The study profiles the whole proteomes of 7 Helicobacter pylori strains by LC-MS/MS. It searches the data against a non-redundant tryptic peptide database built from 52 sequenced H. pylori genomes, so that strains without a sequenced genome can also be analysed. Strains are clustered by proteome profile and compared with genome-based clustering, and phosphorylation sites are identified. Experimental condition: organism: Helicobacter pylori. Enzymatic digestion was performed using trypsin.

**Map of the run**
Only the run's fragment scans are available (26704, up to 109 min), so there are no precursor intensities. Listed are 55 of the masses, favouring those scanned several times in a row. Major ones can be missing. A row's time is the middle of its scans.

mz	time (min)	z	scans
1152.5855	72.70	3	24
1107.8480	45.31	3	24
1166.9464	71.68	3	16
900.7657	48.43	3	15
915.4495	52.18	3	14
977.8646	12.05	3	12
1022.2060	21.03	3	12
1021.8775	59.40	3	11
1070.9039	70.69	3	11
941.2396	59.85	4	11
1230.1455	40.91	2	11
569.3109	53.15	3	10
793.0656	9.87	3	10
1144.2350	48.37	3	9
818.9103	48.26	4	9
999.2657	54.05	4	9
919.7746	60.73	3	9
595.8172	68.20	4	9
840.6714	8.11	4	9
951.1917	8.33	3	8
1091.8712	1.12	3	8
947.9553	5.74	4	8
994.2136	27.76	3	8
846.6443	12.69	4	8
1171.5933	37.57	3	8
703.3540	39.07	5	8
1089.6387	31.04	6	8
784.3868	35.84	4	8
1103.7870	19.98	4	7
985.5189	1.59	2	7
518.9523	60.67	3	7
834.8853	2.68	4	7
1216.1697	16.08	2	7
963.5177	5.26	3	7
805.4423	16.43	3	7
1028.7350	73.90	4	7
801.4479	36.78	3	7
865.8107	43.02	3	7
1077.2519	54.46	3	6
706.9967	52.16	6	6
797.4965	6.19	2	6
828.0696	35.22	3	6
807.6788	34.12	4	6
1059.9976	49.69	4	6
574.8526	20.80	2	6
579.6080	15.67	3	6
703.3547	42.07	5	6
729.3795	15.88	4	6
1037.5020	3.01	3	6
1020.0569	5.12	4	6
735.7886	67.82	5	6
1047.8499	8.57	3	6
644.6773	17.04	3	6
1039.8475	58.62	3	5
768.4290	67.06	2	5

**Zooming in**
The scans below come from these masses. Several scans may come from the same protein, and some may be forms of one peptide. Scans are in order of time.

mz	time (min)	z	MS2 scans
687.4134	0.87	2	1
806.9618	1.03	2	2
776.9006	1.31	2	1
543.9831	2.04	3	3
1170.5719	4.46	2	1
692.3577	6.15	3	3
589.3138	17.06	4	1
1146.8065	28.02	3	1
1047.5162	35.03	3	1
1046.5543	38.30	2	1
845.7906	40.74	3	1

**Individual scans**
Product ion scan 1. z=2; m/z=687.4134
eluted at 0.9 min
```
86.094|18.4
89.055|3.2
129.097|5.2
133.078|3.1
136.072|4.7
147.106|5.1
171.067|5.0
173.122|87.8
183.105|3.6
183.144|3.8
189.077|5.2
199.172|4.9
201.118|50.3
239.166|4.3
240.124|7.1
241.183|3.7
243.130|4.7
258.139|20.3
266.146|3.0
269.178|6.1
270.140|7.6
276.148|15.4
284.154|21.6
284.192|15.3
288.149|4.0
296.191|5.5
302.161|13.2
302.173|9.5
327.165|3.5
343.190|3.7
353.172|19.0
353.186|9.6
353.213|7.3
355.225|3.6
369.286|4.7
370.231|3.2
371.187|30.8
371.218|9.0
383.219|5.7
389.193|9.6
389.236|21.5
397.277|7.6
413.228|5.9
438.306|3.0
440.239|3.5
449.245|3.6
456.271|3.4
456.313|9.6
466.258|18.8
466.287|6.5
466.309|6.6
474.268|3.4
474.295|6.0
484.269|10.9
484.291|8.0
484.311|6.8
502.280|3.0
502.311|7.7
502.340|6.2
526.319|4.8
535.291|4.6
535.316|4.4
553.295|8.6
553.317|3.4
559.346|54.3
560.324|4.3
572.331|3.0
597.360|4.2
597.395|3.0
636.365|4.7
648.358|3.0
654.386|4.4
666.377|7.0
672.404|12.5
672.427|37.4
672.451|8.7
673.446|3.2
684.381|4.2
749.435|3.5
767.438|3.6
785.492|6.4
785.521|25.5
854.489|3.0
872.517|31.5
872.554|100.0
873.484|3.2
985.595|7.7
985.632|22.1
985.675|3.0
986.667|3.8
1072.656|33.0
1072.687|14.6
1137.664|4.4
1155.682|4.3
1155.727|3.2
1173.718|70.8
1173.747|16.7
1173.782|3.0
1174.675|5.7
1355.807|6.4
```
Candidates:
1. SITSLSILGLIEK [99%]
Source protein: Peptide ABC transporter ATP-binding protein (BIZ48_00915, A0A1Q9JBD3)
Interpreted peaks: 86.094 -> L/I immonium, 183.105 -> b(2)-H2O, 201.118 -> b(2), 243.130 -> int. IE, 258.139 -> y(2)-H2O, 276.148 -> y(2), 284.154 -> b(3)-H2O, 284.192 -> int. ILG, 302.173 -> b(3), 371.187 -> b(4)-H2O, 371.218 -> y(3)-H2O, 389.193 -> b(4), 389.236 -> y(3), 397.277 -> int. ILGL, 474.295 -> a(5), 484.269 -> b(5)-H2O, 484.311 -> y(4)-H2O, 502.280 -> b(5), 502.311 -> y(4), 559.346 -> y(5), 672.427 -> y(6), 684.381 -> b(7)-H2O, 785.521 -> y(7), 854.489 -> b(9)-H2O, 872.517 -> b(9), 872.554 -> y(8), 985.595 -> b(10), 985.632 -> y(9), 1072.656 -> y(10), 1155.682 -> y(11)-H2O, 1173.718 -> y(11)

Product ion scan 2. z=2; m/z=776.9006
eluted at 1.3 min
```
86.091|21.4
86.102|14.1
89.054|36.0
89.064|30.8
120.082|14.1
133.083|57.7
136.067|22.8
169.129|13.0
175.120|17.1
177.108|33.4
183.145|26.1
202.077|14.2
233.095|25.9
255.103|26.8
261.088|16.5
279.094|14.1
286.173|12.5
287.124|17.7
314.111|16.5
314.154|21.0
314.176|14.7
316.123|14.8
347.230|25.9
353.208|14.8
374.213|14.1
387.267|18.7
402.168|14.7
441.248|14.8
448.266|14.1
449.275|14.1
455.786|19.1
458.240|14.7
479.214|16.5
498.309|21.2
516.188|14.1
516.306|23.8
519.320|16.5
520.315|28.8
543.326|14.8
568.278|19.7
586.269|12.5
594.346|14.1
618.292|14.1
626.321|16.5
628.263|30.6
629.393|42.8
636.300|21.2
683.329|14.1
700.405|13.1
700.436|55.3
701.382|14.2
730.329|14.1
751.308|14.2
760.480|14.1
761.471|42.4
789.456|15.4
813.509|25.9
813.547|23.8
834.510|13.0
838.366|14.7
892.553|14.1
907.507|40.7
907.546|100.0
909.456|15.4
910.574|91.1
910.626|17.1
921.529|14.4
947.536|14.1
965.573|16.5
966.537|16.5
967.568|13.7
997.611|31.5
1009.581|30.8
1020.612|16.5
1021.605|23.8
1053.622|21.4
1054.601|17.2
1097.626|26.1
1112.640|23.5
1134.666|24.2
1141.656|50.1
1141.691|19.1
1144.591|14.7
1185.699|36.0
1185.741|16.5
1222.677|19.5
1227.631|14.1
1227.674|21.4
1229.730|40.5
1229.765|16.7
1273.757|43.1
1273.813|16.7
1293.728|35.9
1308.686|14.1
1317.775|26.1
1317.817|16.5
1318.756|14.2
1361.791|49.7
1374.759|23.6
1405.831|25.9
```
Candidates:
1. EMASNIFGAIATSLK [90%]
Source protein: Flagellar motor switch protein FliN (fliY, A0AAE7TS21)
Interpreted peaks: 120.082 -> F immonium, 233.095 -> a(2), 261.088 -> b(2), 314.111 -> b(3)-H2O, 347.230 -> y(3), 448.266 -> y(4), 516.188 -> b(5)-NH3, 519.320 -> y(5), 628.263 -> b(6)-H2O, 760.480 -> y(8), 907.507 -> y(9), 1020.612 -> y(10), 1134.666 -> y(11)

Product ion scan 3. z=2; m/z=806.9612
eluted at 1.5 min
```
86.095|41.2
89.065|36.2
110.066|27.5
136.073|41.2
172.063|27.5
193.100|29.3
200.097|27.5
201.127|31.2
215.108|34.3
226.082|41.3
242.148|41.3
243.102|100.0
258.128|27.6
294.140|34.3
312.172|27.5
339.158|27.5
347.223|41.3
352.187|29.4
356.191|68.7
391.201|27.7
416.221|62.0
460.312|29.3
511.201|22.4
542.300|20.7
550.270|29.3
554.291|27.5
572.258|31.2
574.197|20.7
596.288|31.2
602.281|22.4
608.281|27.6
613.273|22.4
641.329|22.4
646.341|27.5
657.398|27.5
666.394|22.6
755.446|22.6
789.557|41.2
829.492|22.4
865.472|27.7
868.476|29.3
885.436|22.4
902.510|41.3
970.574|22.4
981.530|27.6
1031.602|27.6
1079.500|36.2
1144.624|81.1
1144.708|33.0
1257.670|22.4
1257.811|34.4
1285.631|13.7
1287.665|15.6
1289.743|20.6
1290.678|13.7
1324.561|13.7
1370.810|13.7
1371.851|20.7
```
Candidates:
1. NGALLLEEEAILSLK [99%]
Source protein: hydroxymethylpyrimidine kinase (B0X64_07815, A0A4Y4XHJ7)
Interpreted peaks: 86.095 -> L/I immonium, 215.108 -> a(3), 226.082 -> b(3)-NH3, 242.148 -> int. GAL, 243.102 -> b(3), 339.158 -> b(4)-NH3, 347.223 -> y(3), 356.191 -> b(4), 460.312 -> y(4), 755.446 -> y(7)-H2O, 902.510 -> y(8), 1144.624 -> y(10), 1257.670 -> y(11), 1370.810 -> y(12)

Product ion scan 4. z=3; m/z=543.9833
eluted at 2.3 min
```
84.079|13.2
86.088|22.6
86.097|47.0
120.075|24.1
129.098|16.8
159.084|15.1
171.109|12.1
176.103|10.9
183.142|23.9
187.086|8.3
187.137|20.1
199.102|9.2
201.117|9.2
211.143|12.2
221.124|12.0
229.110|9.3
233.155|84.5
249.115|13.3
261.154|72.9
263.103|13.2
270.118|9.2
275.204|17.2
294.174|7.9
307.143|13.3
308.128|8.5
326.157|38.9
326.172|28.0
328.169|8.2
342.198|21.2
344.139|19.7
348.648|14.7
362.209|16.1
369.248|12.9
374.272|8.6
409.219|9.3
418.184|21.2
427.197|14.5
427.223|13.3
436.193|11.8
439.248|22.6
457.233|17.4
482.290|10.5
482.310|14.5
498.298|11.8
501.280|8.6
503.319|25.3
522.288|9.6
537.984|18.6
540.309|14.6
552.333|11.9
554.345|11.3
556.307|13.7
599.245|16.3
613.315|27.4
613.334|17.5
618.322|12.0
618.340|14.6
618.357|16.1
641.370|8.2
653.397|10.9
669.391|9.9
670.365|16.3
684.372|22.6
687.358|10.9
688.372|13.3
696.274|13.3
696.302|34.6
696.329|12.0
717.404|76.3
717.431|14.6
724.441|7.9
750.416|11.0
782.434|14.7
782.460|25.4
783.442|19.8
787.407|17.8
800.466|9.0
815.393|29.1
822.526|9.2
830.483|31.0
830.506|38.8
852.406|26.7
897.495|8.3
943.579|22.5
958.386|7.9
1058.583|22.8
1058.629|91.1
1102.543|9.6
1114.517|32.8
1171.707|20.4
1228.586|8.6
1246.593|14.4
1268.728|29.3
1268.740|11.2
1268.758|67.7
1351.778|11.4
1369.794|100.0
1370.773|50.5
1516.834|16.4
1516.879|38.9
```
Candidates:
1. IFTPIDIIVDEVKK [99%]
Source protein: a variant or close relative of DUF3971 domain-containing protein (F7218_05790, A0A7K1P0Y6)
Interpreted peaks: 84.079 -> K-NH3 immonium, 86.097 -> L/I immonium, 129.098 -> y(1)-H2O, 261.154 -> b(2), 275.204 -> y(2), 326.172 -> int. PID, 342.198 -> int. IDI, 344.139 -> int. VDE, 362.209 -> b(3), 374.272 -> y(3), 427.223 -> int. TPID, 439.248 -> int. PIDI, 457.233 -> int. IVDE, 503.319 -> y(4), 537.984 -> parent-H2O+++, 552.333 -> int. PIDII, 554.345 -> b(5)-H2O, 618.340 -> y(5), 687.358 -> b(6), 717.404 -> y(6), 750.416 -> y(13)-NH3++, 782.434 -> b(7)-H2O, 800.466 -> b(7), 830.506 -> y(7), 943.579 -> y(8), 1058.629 -> y(9), 1171.707 -> y(10), 1268.740 -> y(11), 1351.778 -> y(12)-H2O, 1369.794 -> y(12), 1516.879 -> y(13)

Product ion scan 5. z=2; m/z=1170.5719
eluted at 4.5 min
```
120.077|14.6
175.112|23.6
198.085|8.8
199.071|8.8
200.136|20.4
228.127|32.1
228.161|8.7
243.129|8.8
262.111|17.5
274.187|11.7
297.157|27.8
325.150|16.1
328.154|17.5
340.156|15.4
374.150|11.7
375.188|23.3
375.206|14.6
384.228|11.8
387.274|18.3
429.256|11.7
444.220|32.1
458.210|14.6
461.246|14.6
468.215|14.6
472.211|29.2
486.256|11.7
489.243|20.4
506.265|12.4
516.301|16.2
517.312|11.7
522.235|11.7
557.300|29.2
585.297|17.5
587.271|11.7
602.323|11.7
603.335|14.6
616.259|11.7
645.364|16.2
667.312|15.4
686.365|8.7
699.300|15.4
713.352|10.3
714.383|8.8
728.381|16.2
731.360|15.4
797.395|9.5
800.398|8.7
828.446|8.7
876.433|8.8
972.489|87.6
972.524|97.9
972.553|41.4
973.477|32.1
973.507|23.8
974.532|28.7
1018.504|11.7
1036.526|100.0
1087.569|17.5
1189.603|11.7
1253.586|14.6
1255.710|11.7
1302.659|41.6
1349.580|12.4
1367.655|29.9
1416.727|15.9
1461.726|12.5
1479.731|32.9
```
Candidates:
1. AGVFNIEELNTDPFM[Oxidation]EELVR as its M+1 isotope [98%]
Source protein: Saccharopine dehydrogenase family protein (F7218_02925, A0A0M0MVJ3)
Interpreted peaks: 175.112 -> y(1), 200.136 -> a(3), 228.127 -> b(3), 274.187 -> y(2), 375.206 -> b(4), 387.274 -> y(3), 461.246 -> a(5), 472.211 -> b(5)-NH3, 489.243 -> b(5), 516.301 -> y(4), 517.312 -> y(4) M+1, 585.297 -> b(6)-NH3, 602.323 -> b(6), 603.335 -> b(6) M+1, 645.364 -> y(5), 713.352 -> b(7)-H2O, 731.360 -> b(7), 972.524 -> y(8)-CH4SO, 973.507 -> b(9), 1018.504 -> y(8)-H2O, 1036.526 -> y(8), 1087.569 -> b(10), 1349.580 -> y(11)-NH3, 1461.726 -> y(12)-H2O, 1479.731 -> y(12)

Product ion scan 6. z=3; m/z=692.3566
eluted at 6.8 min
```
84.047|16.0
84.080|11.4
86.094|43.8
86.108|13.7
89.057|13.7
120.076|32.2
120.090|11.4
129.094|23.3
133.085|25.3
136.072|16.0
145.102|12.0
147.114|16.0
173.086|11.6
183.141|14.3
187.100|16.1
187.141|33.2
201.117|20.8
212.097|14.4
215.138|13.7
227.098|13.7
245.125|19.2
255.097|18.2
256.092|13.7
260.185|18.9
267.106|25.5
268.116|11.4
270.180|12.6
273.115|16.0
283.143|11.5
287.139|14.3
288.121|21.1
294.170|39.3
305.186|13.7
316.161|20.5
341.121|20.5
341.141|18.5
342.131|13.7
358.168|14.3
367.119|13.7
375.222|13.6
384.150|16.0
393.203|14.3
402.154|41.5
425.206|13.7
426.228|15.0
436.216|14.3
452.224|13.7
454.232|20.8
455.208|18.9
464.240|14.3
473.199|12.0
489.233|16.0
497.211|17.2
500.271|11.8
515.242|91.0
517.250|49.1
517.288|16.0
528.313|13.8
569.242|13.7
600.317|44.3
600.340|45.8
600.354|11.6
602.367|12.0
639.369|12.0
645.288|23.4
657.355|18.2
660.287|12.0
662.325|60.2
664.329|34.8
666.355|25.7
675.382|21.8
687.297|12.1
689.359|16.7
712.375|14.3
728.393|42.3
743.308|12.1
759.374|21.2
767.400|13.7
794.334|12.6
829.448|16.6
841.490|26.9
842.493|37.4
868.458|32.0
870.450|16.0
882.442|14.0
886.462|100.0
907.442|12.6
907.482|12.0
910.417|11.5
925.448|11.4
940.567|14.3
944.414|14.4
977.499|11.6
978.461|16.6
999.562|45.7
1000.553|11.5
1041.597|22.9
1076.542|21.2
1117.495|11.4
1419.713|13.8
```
Candidates:
1. [Carbamidomethyl]-NTEIFPFAVLGTQPQDLK [70%]
Source protein: Acyl-[acyl-carrier-protein]--UDP-N-acetylglucosamine O-acyltransferase (lpxA, Q9ZJL7), if the peptide is right
Interpreted peaks: 84.047 -> E-H2O immonium, 84.080 -> K-NH3 immonium, 86.094 -> L/I immonium, 147.114 -> y(1), 245.125 -> a(2), 256.092 -> b(2)-NH3, 270.180 -> int. VLG, 273.115 -> b(2), 287.139 -> int. GTQ, 316.161 -> int. PFA, 341.141 -> int. PQD, 375.222 -> y(3), 384.150 -> b(3)-H2O, 402.154 -> b(3), 454.232 -> int. PQDL, 500.271 -> y(9)++, 515.242 -> b(4), 528.313 -> int. PFAVL, 600.340 -> y(5), 645.288 -> b(5)-NH3, 662.325 -> b(5), 728.393 -> y(6), 759.374 -> b(6), 829.448 -> y(7), 868.458 -> y(8)-H2O, 886.462 -> y(8), 977.499 -> b(8), 999.562 -> y(9), 1000.553 -> y(9) M+1, 1076.542 -> b(9)

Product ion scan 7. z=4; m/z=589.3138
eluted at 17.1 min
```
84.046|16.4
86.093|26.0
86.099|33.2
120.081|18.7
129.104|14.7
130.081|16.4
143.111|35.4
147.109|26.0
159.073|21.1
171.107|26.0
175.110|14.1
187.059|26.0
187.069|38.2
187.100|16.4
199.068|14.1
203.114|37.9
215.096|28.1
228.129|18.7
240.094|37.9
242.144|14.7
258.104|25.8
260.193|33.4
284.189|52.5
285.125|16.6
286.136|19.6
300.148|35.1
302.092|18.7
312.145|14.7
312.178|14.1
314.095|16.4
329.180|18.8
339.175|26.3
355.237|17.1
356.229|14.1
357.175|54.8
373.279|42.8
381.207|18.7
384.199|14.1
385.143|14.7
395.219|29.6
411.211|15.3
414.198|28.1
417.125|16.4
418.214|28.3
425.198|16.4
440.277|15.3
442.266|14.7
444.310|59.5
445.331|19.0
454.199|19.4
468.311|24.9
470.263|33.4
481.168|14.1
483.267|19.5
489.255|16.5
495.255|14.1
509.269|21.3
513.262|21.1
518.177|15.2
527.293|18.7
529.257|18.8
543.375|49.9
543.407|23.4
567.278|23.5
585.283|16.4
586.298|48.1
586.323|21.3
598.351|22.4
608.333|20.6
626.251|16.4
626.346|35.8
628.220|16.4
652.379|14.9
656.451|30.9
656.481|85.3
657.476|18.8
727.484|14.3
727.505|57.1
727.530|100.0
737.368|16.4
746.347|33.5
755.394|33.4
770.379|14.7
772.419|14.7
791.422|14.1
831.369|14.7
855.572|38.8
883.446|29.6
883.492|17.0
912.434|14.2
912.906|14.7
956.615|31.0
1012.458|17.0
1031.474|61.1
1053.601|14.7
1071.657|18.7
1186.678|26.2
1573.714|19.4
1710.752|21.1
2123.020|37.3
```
Candidates:
1. GLGEIGVEQVDADDTQALVALIK [99%]
Source protein: Saccharopine dehydrogenase family protein (F7218_02925, A0A0M0MVJ3)
Interpreted peaks: 84.046 -> E-H2O immonium, 86.099 -> L/I immonium, 129.104 -> y(1)-H2O, 130.081 -> y(1)-NH3, 147.109 -> y(1), 171.107 -> b(2), 228.129 -> b(3), 260.193 -> y(2), 286.136 -> int. GVE, 302.092 -> int. DAD, 329.180 -> a(4), 339.175 -> b(4)-H2O, 355.237 -> int. ALVA, 357.175 -> b(4), 373.279 -> y(3), 414.198 -> int. GVEQ, 417.125 -> int. DADD, 442.266 -> a(5), 444.310 -> y(4), 470.263 -> b(5), 509.269 -> b(6)-H2O, 527.293 -> b(6), 543.375 -> y(5), 598.351 -> a(7), 608.333 -> b(7)-H2O, 626.346 -> b(7), 656.481 -> y(6), 657.476 -> y(6) M+1, 727.505 -> y(7), 737.368 -> b(8)-H2O, 755.394 -> b(8), 791.422 -> y(15)-H2O++, 855.572 -> y(8), 883.446 -> b(9), 956.615 -> y(9), 1053.601 -> y(10)-H2O, 1071.657 -> y(10), 1186.678 -> y(11)

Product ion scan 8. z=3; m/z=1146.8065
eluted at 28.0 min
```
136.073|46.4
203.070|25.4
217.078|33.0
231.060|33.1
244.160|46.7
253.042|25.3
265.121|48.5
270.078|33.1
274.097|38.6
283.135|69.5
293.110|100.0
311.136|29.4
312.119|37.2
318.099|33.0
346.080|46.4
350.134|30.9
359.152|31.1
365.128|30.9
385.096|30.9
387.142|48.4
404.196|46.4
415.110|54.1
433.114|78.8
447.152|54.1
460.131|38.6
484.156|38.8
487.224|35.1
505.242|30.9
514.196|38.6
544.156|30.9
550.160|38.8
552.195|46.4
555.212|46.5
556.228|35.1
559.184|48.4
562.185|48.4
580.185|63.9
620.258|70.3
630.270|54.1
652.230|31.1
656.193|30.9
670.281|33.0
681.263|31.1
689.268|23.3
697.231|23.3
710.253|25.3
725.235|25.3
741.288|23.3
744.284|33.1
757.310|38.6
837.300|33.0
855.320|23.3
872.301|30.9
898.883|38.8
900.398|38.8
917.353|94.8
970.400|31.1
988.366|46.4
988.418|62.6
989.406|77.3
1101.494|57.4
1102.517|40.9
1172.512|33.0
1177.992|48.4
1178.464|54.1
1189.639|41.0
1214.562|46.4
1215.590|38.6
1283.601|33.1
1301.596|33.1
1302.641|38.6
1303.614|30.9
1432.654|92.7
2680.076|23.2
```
Candidates:
1. SDDDFYELVGDDDGVFGC[Carbamidomethyl]MSLIAC[Carbamidomethyl]HDTC[Carbamidomethyl]PK [99%]
Source protein: a variant or close relative of Fumarate reductase iron-sulfur subunit (frdB, O06914)
Interpreted peaks: 136.073 -> Y immonium, 203.070 -> b(2), 244.160 -> y(2), 318.099 -> b(3), 365.128 -> int. FGC[Carbamidomethyl], 404.196 -> y(3), 415.110 -> b(4)-H2O, 433.114 -> b(4), 484.156 -> int. AC[Carbamidomethyl]HD, 487.224 -> y(4)-H2O, 505.242 -> y(4), 552.195 -> a(5), 555.212 -> int. DFYE, 562.185 -> b(5)-H2O, 580.185 -> b(5), 620.258 -> y(5), 725.235 -> b(6)-H2O, 757.310 -> y(6), 872.301 -> b(7), 898.883 -> y(15)++, 917.353 -> y(7), 970.400 -> y(8)-H2O, 988.418 -> y(8), 989.406 -> y(8) M+1, 1101.494 -> y(9), 1177.992 -> y(21)++, 1214.562 -> y(10), 1283.601 -> y(11)-H2O, 1301.596 -> y(11), 1432.654 -> y(12)

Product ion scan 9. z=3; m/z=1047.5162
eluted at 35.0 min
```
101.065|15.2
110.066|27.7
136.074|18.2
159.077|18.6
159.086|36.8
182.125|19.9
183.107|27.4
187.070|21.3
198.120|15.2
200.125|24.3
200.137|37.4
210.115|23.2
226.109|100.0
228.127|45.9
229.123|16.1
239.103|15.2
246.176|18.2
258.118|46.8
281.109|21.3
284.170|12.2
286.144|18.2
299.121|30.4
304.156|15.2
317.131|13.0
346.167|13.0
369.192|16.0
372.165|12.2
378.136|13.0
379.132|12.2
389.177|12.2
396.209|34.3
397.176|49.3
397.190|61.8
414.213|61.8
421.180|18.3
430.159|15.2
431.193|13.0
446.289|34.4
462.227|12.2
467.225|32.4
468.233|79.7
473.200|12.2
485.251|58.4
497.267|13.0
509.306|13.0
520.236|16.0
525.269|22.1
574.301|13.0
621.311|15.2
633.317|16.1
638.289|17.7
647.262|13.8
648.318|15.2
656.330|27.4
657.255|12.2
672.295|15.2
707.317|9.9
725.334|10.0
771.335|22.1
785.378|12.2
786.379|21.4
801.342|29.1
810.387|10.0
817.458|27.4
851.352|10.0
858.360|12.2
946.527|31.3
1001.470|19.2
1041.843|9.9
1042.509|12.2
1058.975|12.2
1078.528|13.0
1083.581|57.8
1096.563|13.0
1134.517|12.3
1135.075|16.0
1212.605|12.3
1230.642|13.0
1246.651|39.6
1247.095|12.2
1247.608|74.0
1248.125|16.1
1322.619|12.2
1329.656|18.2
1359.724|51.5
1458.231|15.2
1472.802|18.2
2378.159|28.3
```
Candidates:
1. QVWAYPQIGEMDSYLLYHEELESLVK [99%]
Source protein: Saccharopine dehydrogenase family protein (F7218_02925, A0A0M0MVJ3)
Interpreted peaks: 136.074 -> Y immonium, 200.137 -> a(2), 228.127 -> b(2), 246.176 -> y(2), 389.177 -> int. YPQ, 396.209 -> b(3)-H2O, 397.190 -> b(3)-NH3, 414.213 -> b(3), 421.180 -> int. WAY, 431.193 -> int. IGEM, 446.289 -> y(4), 467.225 -> b(4)-H2O, 468.233 -> b(4)-NH3, 485.251 -> b(4), 525.269 -> int. PQIGE, 648.318 -> b(5), 817.458 -> y(7), 946.527 -> y(8), 1041.843 -> parent-NH3+++, 1083.581 -> y(9), 1134.517 -> y(19)++, 1246.651 -> y(10), 1247.095 -> y(21)++, 1359.724 -> y(11), 1472.802 -> y(12), 2378.159 -> y(20)-H2O

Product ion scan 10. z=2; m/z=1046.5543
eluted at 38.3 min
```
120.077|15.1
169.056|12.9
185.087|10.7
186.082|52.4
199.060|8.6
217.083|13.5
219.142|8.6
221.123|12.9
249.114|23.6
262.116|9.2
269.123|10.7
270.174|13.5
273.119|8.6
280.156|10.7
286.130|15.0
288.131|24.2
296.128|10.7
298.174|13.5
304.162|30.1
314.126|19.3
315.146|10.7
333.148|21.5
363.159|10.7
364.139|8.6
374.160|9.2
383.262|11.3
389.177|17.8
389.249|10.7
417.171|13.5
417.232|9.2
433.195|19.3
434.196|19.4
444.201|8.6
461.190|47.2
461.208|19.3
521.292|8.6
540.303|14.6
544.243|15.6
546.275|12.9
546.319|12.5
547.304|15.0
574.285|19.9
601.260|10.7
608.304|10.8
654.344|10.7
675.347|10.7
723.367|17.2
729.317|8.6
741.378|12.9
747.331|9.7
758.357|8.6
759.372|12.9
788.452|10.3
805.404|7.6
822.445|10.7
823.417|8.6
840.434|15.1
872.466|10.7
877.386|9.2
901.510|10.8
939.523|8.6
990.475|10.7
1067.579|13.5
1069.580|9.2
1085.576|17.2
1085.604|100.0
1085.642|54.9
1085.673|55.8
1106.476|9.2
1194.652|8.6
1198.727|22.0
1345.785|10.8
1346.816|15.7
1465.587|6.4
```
Candidates:
1. ANFTPSEFIPSLLENSVVK [99%]
Source protein: DUF3971 domain-containing protein (F7218_05790, A0A7K1P0Y6)
Interpreted peaks: 120.077 -> F immonium, 169.056 -> b(2)-NH3, 186.082 -> b(2), 286.130 -> int. TPS, 298.174 -> int. IPS, 314.126 -> int. PSE, 315.146 -> b(3)-H2O, 333.148 -> b(3), 363.159 -> int. NFT, 364.139 -> int. SEF, 417.171 -> b(4)-NH3, 433.195 -> int. FTPS, 434.196 -> b(4), 444.201 -> int. LENS, 461.190 -> int. PSEF, 540.303 -> int. PSLLE, 546.319 -> y(5), 574.285 -> int. PSEFI, 601.260 -> b(6)-NH3, 654.344 -> int. PSLLEN, 675.347 -> y(6), 729.317 -> b(7)-H2O, 747.331 -> b(7), 788.452 -> y(7), 877.386 -> b(8)-NH3, 901.510 -> y(8), 990.475 -> b(9)-NH3, 1067.579 -> y(10)-H2O, 1085.604 -> y(10), 1198.727 -> y(11), 1345.785 -> y(12)

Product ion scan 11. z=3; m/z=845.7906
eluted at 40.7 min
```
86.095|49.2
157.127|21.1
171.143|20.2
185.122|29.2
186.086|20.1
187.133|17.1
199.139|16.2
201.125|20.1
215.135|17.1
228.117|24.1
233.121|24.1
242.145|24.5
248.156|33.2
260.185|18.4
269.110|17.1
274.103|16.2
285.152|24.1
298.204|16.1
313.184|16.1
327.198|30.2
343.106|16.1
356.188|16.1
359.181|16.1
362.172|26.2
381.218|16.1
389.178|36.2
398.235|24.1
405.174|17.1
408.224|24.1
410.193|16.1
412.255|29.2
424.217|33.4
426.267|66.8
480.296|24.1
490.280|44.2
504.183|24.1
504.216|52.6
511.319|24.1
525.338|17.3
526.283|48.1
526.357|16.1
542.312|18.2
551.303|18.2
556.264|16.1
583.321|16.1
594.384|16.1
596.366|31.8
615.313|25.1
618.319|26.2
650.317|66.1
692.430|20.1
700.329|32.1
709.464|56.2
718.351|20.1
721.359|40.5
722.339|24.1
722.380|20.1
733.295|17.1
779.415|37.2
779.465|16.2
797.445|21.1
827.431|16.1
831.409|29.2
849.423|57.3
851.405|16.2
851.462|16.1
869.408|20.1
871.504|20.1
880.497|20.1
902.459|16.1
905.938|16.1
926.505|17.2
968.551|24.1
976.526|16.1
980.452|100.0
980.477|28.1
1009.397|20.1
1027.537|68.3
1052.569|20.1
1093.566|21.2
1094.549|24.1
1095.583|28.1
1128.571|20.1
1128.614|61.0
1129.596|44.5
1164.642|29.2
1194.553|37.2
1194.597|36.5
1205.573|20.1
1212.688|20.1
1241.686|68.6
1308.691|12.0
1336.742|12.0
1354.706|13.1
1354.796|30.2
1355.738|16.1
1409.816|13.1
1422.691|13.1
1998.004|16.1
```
Candidates:
1. VVINVALP[Oxidation]YQDLTIMQAC[Carbamidomethyl]LETK [85%]
Source protein: Saccharopine dehydrogenase family protein (F7218_02925, A0A0M0MVJ3)
Interpreted peaks: 86.095 -> L/I immonium, 171.143 -> a(2), 199.139 -> b(2), 248.156 -> y(2), 285.152 -> int. NVA, 327.198 -> int. VIN, 359.181 -> y(3)-H2O, 398.235 -> int. INVA, 405.174 -> int. P[Oxidation]YQ, 426.267 -> b(4), 490.280 -> y(4), 504.216 -> int. C[Carbamidomethyl]LET, 525.338 -> b(5), 596.366 -> b(6), 650.317 -> y(5), 692.430 -> b(7)-NH3, 709.464 -> b(7), 721.359 -> y(6), 831.409 -> y(7)-H2O, 849.423 -> y(7), 968.551 -> b(9)-NH3, 980.452 -> y(8), 1093.566 -> y(9), 1095.583 -> b(10)-H2O, 1194.597 -> y(10), 1422.691 -> y(12)

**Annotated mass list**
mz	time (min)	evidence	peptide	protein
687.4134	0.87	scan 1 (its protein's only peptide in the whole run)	SITSLSILGLIEK	Peptide ABC transporter ATP-binding protein (A0A1Q9JBD3) (rests on one peptide)
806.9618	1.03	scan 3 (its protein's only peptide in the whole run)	NGALLLEEEAILSLK	hydroxymethylpyrimidine kinase (A0A4Y4XHJ7) (rests on one peptide)
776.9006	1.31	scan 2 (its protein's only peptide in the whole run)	EMASNIFGAIATSLK	fliY (rests on one peptide)
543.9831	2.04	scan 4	IFTPIDIIVDEVKK	a variant or close relative of DUF3971 domain-containing protein (A0A7K1P0Y6)
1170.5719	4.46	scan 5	AGVFNIEELNTDPFM[Oxidation]EELVR as its M+1 isotope	Saccharopine dehydrogenase family protein (A0A0M0MVJ3)
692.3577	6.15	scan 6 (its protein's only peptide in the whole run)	[Carbamidomethyl]-NTEIFPFAVLGTQPQDLK (uncertain)	lpxA, if the peptide is right (rests on one peptide)
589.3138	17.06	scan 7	GLGEIGVEQVDADDTQALVALIK	Saccharopine dehydrogenase family protein (A0A0M0MVJ3)
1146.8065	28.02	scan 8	SDDDFYELVGDDDGVFGC[Carbamidomethyl]MSLIAC[Carbamidomethyl]HDTC[Carbamidomethyl]PK	a variant or close relative of frdB
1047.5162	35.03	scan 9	QVWAYPQIGEMDSYLLYHEELESLVK	Saccharopine dehydrogenase family protein (A0A0M0MVJ3)
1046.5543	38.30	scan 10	ANFTPSEFIPSLLENSVVK	DUF3971 domain-containing protein (A0A7K1P0Y6)
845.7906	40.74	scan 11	VVINVALP[Oxidation]YQDLTIMQAC[Carbamidomethyl]LETK	Saccharopine dehydrogenase family protein (A0A0M0MVJ3)

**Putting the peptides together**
- Scans 4 and 10: 2 peptides of DUF3971 domain-containing protein (F7218_05790, A0A7K1P0Y6) or of its close relatives.
- Scans 5, 7, 9 and 11: 4 peptides of Saccharopine dehydrogenase family protein (F7218_02925, A0A0M0MVJ3). These scans cover residues 51-73, 79-100, 214-239 and 370-389 of its 399 residues.